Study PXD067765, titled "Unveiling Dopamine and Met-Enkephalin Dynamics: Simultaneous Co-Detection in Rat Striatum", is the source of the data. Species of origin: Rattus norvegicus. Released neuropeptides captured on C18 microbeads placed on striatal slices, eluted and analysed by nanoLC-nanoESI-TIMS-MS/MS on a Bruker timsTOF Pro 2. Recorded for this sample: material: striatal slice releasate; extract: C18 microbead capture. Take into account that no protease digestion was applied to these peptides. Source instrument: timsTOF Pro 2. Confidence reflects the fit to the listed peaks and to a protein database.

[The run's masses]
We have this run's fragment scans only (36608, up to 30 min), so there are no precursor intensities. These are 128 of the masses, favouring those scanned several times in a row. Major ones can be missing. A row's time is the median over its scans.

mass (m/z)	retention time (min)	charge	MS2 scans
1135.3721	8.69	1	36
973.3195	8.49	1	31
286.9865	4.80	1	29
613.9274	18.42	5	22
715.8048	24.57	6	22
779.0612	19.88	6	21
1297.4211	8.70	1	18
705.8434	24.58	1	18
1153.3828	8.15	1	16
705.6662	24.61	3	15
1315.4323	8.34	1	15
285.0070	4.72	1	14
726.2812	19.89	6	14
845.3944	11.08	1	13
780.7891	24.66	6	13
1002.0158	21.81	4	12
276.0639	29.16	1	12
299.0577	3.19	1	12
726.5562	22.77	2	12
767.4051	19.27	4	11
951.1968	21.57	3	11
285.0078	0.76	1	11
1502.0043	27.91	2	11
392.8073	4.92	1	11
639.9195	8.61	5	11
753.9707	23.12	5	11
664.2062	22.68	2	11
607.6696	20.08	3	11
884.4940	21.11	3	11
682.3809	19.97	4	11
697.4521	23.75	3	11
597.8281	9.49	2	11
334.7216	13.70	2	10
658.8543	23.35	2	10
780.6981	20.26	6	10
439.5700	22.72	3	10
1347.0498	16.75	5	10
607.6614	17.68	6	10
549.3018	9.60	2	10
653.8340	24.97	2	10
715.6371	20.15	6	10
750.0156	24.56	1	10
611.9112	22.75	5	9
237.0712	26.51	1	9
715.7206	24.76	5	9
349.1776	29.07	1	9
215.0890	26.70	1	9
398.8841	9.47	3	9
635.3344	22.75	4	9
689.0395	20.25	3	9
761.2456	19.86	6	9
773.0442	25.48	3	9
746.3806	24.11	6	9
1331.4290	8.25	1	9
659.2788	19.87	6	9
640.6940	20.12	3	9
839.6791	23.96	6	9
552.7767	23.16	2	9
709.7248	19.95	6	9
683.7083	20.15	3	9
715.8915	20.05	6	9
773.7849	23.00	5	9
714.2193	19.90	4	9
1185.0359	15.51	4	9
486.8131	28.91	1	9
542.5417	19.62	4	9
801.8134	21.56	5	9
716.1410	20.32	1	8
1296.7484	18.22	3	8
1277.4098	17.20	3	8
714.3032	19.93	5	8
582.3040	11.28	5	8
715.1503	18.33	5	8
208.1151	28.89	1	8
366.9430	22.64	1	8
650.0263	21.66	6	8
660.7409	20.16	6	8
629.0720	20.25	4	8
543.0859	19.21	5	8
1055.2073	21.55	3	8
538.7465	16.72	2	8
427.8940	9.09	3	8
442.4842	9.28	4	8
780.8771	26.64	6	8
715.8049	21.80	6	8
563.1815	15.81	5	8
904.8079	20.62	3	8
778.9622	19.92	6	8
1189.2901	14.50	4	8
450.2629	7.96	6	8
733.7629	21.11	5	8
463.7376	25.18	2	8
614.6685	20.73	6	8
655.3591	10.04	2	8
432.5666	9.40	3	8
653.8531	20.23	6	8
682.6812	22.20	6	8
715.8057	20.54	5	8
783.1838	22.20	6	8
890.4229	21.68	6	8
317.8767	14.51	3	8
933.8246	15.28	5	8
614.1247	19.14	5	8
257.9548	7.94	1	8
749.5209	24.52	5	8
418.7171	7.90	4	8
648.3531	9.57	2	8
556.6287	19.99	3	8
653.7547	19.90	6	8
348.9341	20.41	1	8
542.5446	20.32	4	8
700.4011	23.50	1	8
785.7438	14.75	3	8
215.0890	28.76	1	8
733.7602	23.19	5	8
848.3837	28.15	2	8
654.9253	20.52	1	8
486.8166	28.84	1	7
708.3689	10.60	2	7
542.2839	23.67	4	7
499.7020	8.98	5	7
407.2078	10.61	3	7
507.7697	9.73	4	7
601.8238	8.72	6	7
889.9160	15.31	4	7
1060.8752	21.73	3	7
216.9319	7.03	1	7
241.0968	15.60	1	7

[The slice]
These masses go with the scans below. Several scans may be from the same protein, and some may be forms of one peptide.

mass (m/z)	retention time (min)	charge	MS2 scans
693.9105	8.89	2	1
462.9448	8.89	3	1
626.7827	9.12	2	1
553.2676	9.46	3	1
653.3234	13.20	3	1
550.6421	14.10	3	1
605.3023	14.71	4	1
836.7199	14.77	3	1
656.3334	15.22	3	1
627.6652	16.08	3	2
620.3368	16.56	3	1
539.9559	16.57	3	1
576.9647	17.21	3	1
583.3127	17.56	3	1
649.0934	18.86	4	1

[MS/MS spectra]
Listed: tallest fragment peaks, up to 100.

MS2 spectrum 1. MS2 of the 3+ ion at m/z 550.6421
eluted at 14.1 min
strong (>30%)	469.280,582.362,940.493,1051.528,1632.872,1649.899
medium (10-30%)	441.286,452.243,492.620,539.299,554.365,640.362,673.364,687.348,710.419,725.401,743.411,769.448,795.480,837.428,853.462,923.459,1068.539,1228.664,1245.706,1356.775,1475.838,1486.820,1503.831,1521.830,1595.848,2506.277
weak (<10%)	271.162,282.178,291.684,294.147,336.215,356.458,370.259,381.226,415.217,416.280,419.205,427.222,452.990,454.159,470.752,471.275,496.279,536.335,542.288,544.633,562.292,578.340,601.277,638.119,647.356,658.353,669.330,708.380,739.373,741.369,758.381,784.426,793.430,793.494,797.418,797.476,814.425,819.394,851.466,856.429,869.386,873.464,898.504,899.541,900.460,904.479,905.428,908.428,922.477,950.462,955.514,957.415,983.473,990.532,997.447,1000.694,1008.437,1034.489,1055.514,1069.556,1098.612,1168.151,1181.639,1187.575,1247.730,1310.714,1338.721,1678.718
Ranked matches: {"RAAVAIQSQFRKFQ": 0.99}
Peak labels: 1649.899 = prec; 469.280 = b5; 582.362 = b6; 940.493 = y7; 1051.528 = y8-NH3; 1356.775 = b12; 725.401 = y5; 554.365 = a6; 1503.831 = b13; 1228.664 = b11; 441.286 = a5; 743.411 = b13-H2O^2; 853.462 = y6; 1475.838 = y13-H2O; 1068.539 = y8; 710.419 = b7; 452.243 = b5-NH3; 1486.820 = b13-NH3; 769.448 = a8; 923.459 = y7-NH3; 708.380 = y5-NH3; 1338.721 = b12-H2O; 544.633 = prec-H2O^3; 578.340 = y4; 381.226 = b4-NH3; 797.476 = b8; 294.147 = y2; 427.222 = y6^2; 922.477 = y7-H2O; 470.752 = y7^2; 1181.639 = y9; 1069.556 = y8+i; 291.684 = b6^2; 1055.514 = b10-NH3

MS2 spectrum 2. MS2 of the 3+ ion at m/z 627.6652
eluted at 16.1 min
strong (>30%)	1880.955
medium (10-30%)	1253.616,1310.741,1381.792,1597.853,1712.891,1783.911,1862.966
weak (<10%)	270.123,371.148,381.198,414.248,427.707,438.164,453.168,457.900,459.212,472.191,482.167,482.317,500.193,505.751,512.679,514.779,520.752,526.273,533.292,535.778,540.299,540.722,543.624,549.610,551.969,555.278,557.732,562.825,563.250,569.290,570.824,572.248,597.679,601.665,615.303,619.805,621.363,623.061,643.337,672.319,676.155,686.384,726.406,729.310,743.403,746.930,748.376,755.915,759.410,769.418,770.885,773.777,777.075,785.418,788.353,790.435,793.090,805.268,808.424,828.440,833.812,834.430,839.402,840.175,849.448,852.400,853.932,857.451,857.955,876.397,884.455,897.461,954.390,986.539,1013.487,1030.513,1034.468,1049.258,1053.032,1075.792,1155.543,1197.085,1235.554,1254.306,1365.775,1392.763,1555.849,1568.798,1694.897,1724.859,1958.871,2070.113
Ranked matches: {"PADSEAGLLEAARATPRR": 0.99}
Peak labels: 1880.955 = prec; 1783.911 = y17; 1712.891 = y16; 1597.853 = y15; 1310.741 = y12; 1381.792 = y13; 1694.897 = y16-H2O; 755.915 = y14^2; 371.148 = b4; 853.932 = b17^2; 790.435 = y15-H2O^2; 500.193 = b5; 533.292 = y15^3; 472.191 = a5; 414.248 = y7^2; 570.824 = y10^2

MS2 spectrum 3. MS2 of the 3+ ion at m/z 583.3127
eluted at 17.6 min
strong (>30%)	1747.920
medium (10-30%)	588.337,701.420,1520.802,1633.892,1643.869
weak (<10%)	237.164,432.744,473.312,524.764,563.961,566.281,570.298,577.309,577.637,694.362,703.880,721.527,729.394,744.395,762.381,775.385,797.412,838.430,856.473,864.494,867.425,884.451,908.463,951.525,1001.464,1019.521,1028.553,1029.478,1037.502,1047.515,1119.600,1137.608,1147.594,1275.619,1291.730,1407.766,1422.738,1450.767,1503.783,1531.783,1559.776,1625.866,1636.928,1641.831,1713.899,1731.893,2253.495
Ranked matches: {"NLNDRLASYLDKVRA": 0.99}
Peak labels: 1747.920 = prec; 1520.802 = y13; 588.337 = y5; 701.420 = y6; 1633.892 = y14; 951.525 = y8; 577.637 = prec-NH3^3; 884.451 = b8; 1047.515 = b9; 473.312 = y4; 1503.783 = y13-NH3; 1291.730 = y11; 797.412 = b7; 703.880 = y12^2; 1641.831 = b14-NH3; 1019.521 = a9; 867.425 = b8-NH3; 1275.619 = b11; 864.494 = y7; 432.744 = y7^2; 577.309 = prec-H2O^3; 1029.478 = b9-H2O; 237.164 = y4^2

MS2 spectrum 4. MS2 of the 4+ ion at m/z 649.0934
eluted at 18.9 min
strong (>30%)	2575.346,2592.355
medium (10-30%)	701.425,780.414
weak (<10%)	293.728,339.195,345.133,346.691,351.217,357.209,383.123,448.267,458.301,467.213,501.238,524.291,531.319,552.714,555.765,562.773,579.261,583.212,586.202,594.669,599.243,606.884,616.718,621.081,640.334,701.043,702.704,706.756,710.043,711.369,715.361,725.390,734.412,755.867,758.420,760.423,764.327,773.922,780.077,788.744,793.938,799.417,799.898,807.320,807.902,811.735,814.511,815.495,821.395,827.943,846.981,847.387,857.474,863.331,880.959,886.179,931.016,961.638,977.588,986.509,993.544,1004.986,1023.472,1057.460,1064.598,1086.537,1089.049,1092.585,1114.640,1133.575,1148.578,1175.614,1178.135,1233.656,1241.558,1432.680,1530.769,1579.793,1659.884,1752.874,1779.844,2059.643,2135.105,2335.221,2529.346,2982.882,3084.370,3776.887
Ranked matches: {"EKVTM(ox)QNLNDRLASYLDKVRAL": 0.90}
Peak labels: 701.425 = y6; 799.898 = b14-H2O^2; 1779.844 = b15; 357.209 = b3; 524.291 = y9-NH3^2; 339.195 = b3-H2O; 458.301 = y4; 931.016 = y16^2; 986.509 = y17-NH3^2; 847.387 = b7; 1064.598 = y9; 977.588 = y8; 814.511 = y7; 760.423 = y13^2; 351.217 = y6^2

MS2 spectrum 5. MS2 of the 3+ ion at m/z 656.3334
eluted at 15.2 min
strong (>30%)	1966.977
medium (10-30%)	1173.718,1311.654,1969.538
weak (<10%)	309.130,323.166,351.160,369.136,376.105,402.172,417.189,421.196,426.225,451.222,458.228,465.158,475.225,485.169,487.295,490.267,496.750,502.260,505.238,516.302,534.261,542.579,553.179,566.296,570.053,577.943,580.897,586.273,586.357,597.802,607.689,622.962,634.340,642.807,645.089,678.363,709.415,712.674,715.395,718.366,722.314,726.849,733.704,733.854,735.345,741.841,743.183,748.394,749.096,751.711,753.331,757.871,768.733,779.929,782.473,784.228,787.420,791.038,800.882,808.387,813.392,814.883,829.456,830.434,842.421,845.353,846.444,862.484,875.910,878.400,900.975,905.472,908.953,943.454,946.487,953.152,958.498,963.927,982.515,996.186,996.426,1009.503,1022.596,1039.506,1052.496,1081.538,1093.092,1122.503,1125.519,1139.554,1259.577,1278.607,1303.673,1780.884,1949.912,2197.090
Ranked matches: {"ADDFRLKYENEVALRQ": 0.90}
Peak labels: 1966.977 = prec; 586.357 = y5; 1780.884 = y14; 846.444 = b7; 1009.503 = b8; 487.295 = y4; 715.395 = y6; 505.238 = b8^2; 496.750 = b8-NH3^2; 958.498 = y8; 718.366 = b6; 351.160 = b6-NH3^2; 829.456 = y7

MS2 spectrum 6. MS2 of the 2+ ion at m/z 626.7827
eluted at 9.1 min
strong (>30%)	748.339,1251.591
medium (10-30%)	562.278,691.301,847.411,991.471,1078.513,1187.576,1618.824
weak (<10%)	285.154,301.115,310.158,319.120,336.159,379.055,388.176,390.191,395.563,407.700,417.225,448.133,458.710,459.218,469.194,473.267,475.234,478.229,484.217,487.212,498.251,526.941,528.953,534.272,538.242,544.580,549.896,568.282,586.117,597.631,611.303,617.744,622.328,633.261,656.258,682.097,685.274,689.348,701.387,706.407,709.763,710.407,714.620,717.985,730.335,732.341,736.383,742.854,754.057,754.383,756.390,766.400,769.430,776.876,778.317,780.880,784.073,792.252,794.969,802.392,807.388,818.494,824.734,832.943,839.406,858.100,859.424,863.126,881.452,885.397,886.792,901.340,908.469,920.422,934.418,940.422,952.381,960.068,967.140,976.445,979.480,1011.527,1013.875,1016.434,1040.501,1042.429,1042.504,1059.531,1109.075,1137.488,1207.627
Ranked matches: {"SSSGSVGESSSKGP": 0.99}
Peak labels: 748.339 = y8; 847.411 = y9; 1078.513 = y12; 991.471 = y11; 691.301 = b8; 562.278 = y6; 301.115 = b4-H2O; 487.212 = b6-H2O; 934.418 = y10; 319.120 = b4; 475.234 = y5; 459.218 = y10-NH3^2; 1137.488 = b13; 952.381 = b11; 730.335 = y8-H2O; 778.317 = b9; 390.191 = SSSK internal; 458.710 = y10-H2O^2

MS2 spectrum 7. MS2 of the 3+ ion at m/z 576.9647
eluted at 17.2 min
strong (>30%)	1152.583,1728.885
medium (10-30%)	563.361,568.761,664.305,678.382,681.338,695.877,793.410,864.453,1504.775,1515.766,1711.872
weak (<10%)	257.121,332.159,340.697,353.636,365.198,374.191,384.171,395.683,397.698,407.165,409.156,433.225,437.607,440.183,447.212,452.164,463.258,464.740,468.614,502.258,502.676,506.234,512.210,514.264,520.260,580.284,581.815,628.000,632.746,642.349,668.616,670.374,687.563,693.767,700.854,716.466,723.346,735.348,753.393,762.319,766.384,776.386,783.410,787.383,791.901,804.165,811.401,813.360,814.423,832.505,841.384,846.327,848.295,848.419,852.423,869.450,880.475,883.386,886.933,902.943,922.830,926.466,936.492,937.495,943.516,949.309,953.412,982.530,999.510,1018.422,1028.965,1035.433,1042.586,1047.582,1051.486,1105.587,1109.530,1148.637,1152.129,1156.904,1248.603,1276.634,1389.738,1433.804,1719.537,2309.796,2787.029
Ranked matches: {"(pyro)-QIDNARLAADDFRLK": 0.99}
Peak labels: 1728.885 = prec; 864.453 = y7; 1504.775 = y13; 678.382 = y5; 793.410 = y6; 681.338 = b6; 664.305 = b6-NH3; 563.361 = y4; 1389.738 = y12; 791.901 = b14^2; 937.495 = b9+i; 936.492 = b9; 735.348 = b13^2; 502.258 = y13^3; 848.419 = b8-NH3; 433.225 = b8^2; 397.698 = b7^2; 332.159 = b6-H2O^2; 1051.486 = b10; 776.386 = b7-H2O

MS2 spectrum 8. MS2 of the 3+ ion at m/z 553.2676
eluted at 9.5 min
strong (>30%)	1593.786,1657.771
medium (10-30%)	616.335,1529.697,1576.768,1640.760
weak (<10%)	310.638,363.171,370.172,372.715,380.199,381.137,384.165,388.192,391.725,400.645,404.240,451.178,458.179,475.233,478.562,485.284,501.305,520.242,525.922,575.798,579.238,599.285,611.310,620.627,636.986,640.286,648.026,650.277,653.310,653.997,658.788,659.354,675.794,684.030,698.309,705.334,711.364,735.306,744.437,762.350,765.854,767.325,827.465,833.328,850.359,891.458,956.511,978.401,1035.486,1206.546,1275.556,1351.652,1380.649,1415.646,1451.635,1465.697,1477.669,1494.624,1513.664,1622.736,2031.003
Ranked matches: {"KNHEEEM(ox)KDLRNV": 0.99}
Peak labels: 1657.771 = prec; 616.335 = y5; 1529.697 = y12; 501.305 = y4; 1415.646 = y11; 1465.697 = y12-CH4SO; 1351.652 = y11-CH4SO; 767.325 = b6; 744.437 = y6; 891.458 = y7; 1206.546 = b10-CH4SO; 762.350 = b12-NH3^2; 956.511 = y8-CH4SO; 850.359 = b7-CH4SO; 579.238 = b9^2; 705.334 = b11-NH3^2; 363.171 = b3-NH3; 372.715 = y6^2; 380.199 = b3; 384.165 = b6^2; 310.638 = b5-H2O^2; 827.465 = y7-CH4SO

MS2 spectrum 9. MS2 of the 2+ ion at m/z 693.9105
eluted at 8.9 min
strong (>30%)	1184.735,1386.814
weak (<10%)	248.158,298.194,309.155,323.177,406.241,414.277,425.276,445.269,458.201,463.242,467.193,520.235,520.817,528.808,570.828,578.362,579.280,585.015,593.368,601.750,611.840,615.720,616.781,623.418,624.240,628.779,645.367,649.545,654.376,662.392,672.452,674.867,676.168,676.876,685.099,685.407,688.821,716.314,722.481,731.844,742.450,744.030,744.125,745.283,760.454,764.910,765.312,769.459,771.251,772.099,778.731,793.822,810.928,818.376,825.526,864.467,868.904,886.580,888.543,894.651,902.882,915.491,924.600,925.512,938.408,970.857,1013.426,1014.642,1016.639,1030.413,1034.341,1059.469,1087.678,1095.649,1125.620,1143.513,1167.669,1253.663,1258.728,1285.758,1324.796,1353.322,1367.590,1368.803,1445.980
Ranked matches: {"TTPAKKVVVSQTK": 0.99}
Peak labels: 1386.814 = prec; 1184.735 = y11; 1285.758 = y12; 888.543 = y8; 685.407 = prec-NH3^2; 463.242 = y4; 924.600 = b9; 623.418 = PAKKVV internal; 1016.639 = y9; 1087.678 = y10; 611.840 = b12-H2O^2; 760.454 = y7; 825.526 = b8; 742.450 = y7-H2O; 248.158 = y2

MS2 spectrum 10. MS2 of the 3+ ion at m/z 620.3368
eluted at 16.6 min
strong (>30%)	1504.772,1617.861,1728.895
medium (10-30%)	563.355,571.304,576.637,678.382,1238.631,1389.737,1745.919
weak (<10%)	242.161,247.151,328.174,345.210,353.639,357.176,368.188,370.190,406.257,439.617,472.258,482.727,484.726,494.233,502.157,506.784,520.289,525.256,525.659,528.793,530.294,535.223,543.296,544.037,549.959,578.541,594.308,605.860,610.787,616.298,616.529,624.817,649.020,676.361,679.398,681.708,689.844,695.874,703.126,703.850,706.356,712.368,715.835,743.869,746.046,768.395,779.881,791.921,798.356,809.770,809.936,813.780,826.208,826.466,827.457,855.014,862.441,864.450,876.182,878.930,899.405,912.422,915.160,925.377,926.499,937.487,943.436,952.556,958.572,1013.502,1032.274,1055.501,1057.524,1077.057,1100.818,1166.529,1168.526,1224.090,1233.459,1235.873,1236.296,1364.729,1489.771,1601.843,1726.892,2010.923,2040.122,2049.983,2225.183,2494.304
Compared with scan 7, the neutral mass is about 130.12 Da heavier. Shared peaks include that scan's y4, y5, y7, y12 and y13.
Ranked matches: {"LQIDNARLAADDFRLK": 0.90}
Peak labels: 1617.861 = y14; 1504.772 = y13; 1728.895 = y15-NH3; 563.355 = y4; 1745.919 = y15; 1389.737 = y12; 678.382 = y5; 864.450 = y7; 743.869 = y13-H2O^2; 357.176 = QID internal

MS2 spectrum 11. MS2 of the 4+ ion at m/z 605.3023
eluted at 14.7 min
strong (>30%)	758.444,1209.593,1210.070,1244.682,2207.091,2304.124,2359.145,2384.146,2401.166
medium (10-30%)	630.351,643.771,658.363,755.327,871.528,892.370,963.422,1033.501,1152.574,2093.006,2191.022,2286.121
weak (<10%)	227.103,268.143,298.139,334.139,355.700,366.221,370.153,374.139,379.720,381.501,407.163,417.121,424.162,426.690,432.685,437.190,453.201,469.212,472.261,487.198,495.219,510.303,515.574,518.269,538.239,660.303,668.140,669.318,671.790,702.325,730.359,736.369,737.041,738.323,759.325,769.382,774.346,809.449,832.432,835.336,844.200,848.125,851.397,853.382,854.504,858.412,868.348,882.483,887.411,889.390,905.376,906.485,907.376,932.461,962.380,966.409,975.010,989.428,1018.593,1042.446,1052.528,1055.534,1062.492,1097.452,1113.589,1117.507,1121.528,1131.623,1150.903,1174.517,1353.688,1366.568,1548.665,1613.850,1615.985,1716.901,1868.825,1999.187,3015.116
Ranked matches: {"NPPQREEDHAPEFIKVRENL": 0.99}
Peak labels: 2207.091 = y18; 2304.124 = y19; 1209.593 = prec^2; 1244.682 = y10; 758.444 = y6; 630.351 = y5; 2286.121 = y19-H2O; 755.327 = PQREED internal; 1152.574 = y19^2; 871.528 = y7; 2093.006 = y17-NH3; 658.363 = y11^2; 966.409 = b8; 851.397 = b7; 379.720 = y6^2; 736.369 = y18^3; 774.346 = b13^2; 1018.593 = y8; 1055.534 = y17^2; 854.504 = y7-NH3; 1174.517 = b10; 298.139 = APE internal

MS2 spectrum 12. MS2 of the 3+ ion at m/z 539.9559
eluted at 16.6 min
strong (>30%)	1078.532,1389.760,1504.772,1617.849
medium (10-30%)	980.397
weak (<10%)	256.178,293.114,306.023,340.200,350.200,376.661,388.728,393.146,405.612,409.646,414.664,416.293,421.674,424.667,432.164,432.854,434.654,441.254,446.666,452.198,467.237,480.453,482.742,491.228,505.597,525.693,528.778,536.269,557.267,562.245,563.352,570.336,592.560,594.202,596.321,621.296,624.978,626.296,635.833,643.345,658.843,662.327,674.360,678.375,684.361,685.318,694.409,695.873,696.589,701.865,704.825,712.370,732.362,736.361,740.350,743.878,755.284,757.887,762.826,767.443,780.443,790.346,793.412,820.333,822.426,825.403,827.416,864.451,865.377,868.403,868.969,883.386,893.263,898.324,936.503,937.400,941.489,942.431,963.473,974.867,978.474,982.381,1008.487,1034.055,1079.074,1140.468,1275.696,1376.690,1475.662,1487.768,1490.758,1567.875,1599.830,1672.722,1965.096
Relative to scan 10, the neutral mass is about 241.14 Da lighter. Recurring here: that scan's y4, y5, y7, y12 and y13.
Ranked matches: {"IDNARLAADDFRLK": 0.99}
Peak labels: 1504.772 = y13; 1617.849 = prec; 1389.760 = y12; 1275.696 = y11; 1487.768 = y13-NH3; 678.375 = y5; 563.352 = y4; 736.361 = b13^2; 864.451 = y7; 793.412 = y6; 416.293 = y3; 743.878 = y13-H2O^2

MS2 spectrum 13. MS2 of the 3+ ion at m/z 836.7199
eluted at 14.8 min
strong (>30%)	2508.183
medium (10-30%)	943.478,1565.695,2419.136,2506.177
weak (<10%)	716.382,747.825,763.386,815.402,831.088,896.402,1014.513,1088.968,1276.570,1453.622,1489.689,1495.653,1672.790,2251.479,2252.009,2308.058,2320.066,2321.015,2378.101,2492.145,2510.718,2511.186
Ranked matches: {"KKVQEEFDIDM(ox)DAPETERAAVA": 0.90}
Peak labels: 2508.183 = prec; 1565.695 = b13; 2419.136 = b21; 943.478 = y9; 2320.066 = b20; 2252.009 = y20; 1014.513 = y10; 747.825 = b12^2; 1276.570 = y12; 815.402 = prec-CH4SO^3; 896.402 = b15^2

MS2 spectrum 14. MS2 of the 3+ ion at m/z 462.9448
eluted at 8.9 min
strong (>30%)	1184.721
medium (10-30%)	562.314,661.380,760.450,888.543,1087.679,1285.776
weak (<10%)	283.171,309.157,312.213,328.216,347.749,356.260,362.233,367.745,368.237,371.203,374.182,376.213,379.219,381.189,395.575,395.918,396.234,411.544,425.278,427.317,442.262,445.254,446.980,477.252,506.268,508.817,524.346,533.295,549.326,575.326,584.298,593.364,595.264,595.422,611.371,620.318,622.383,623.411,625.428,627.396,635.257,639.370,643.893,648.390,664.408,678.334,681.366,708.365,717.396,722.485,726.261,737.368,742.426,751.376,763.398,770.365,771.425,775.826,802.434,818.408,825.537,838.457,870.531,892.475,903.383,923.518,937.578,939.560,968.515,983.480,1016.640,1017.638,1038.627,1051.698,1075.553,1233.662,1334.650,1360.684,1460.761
Same neutral mass as scan 9, at another charge and at about the same time. Shared peaks include that scan's y7, y8, y9, y10, y11 and y12.
Ranked matches: {"TTPAKKVVVSQTK": 0.99}
Peak labels: 1184.721 = y11; 661.380 = y6; 562.314 = y5; 1087.679 = y10; 760.450 = y7; 888.543 = y8; 1285.776 = y12; 395.575 = y11^3; 623.411 = PAKKVV internal; 524.346 = PAKKV internal; 1016.640 = y9; 425.278 = PAKK internal; 508.817 = y9^2; 742.426 = y7-H2O; 870.531 = y8-H2O; 356.260 = KKV internal; 376.213 = y3

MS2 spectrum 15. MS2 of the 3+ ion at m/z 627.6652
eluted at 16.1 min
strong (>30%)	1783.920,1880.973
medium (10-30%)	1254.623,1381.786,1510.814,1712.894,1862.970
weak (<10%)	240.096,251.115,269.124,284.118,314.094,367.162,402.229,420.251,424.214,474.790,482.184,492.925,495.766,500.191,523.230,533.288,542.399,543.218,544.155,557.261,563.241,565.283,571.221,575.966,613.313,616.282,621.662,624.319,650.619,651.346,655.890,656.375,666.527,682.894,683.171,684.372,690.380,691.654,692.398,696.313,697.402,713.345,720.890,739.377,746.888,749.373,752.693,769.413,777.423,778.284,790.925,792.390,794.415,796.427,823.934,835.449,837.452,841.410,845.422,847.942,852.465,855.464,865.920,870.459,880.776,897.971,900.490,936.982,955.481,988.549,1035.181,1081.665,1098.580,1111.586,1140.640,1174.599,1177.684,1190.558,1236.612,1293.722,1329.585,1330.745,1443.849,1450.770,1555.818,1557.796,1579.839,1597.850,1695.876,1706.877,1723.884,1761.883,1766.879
The same precursor as scan 2 and at about the same time. Recurring here: scan 2's b5, y13, y15, y15^3, y16 and y17.
Ranked matches: {"PADSEAGLLEAARATPRR": 0.90}
Peak labels: 1880.973 = prec; 1783.920 = y17; 1712.894 = y16; 1381.786 = y13; 1510.814 = y14; 1706.877 = b17; 1597.850 = y15; 847.942 = y16-H2O^2; 1695.876 = y16-NH3; 1140.640 = y10; 1293.722 = y12-NH3; 500.191 = b5; 746.888 = y14-H2O^2; 482.184 = b5-H2O; 655.890 = y12^2; 682.894 = y13-NH3^2; 1579.839 = y15-H2O; 845.422 = b17-NH3^2; 621.662 = prec-H2O^3; 1766.879 = y17-NH3; 533.288 = y15^3; 284.118 = b3; 571.221 = b6; 790.925 = y15-NH3^2

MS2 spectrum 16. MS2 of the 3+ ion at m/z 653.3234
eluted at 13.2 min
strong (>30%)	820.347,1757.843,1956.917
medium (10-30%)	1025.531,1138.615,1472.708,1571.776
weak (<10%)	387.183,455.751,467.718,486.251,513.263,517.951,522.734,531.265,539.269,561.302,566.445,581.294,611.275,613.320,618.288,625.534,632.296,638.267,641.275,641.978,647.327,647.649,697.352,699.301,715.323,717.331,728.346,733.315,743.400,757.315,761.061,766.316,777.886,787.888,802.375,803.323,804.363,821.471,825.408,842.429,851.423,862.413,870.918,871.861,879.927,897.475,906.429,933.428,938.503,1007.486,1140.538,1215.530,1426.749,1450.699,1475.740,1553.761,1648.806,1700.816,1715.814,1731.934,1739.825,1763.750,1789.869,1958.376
Ranked matches: {"SLGEVRTPGQLSDNNSRQ": 0.99}
Peak labels: 1757.843 = y16; 820.347 = y7; 1571.776 = y14; 1472.708 = y13; 1138.615 = b11; 1025.531 = b10; 733.315 = y6; 618.288 = y5; 513.263 = b10^2; 933.428 = y8; 1700.816 = y15; 647.649 = prec-NH3^3; 743.400 = b7; 1739.825 = y16-H2O; 870.918 = y16-NH3^2; 613.320 = b12^2; 897.475 = b9; 561.302 = b11-NH3^2; 387.183 = b4; 647.327 = prec-H2O^3; 1553.761 = y14-H2O; 906.429 = b17^2; 777.886 = y14-NH3^2; 728.346 = y13-NH3^2; 522.734 = y9-NH3^2; 486.251 = b5; 803.323 = y7-NH3

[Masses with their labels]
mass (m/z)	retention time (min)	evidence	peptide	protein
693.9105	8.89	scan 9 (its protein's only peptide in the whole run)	TTPAKKVVVSQTK	Ncl (rests on one peptide)
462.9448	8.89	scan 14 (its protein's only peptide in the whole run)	TTPAKKVVVSQTK	Ncl (rests on one peptide)
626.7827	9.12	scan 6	SSSGSVGESSSKGP	KRT10 of Homo sapiens (or a close relative), a contaminant
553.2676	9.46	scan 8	KNHEEEM(ox)KDLRNV	KRT10 of Homo sapiens (or a close relative), a contaminant
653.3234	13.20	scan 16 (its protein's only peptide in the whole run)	SLGEVRTPGQLSDNNSRQ	Vps26b (rests on one peptide)
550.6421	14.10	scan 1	RAAVAIQSQFRKFQ	Pcp4
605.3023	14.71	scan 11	NPPQREEDHAPEFIKVRENL	Fam107a
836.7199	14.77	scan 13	KKVQEEFDIDM(ox)DAPETERAAVA	Pcp4
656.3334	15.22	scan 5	ADDFRLKYENEVALRQ	KRT10 of Homo sapiens (or a close relative), a contaminant
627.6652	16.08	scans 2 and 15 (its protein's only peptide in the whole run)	PADSEAGLLEAARATPRR	Plcl1 (rests on one peptide)
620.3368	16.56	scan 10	LQIDNARLAADDFRLK	KRT10 of Homo sapiens (or a close relative), a contaminant
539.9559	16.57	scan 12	IDNARLAADDFRLK	KRT10 of Homo sapiens (or a close relative), a contaminant
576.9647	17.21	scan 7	(pyro)-QIDNARLAADDFRLK	KRT10 of Homo sapiens (or a close relative), a contaminant
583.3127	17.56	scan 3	NLNDRLASYLDKVRA	KRT10 of Homo sapiens (or a close relative), a contaminant
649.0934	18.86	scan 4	EKVTM(ox)QNLNDRLASYLDKVRAL	KRT10 of Homo sapiens (or a close relative), a contaminant

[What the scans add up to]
- Scans 1 and 13: 2 peptides of Calmodulin regulator protein PCP4 (Pcp4, P63055). These scans cover residues 24-54 of its 62 residues.
- Scans 3, 4, 5, 6, 7, 8, 10 and 12: 8 peptides of Keratin, type I cytoskeletal 10 (KRT10, P13645, Homo sapiens), a common contaminant. These scans cover residues 146-167, 222-246, 285-297 and 569-582 of its 584 residues. 2 of the peptides could also come from a close relative.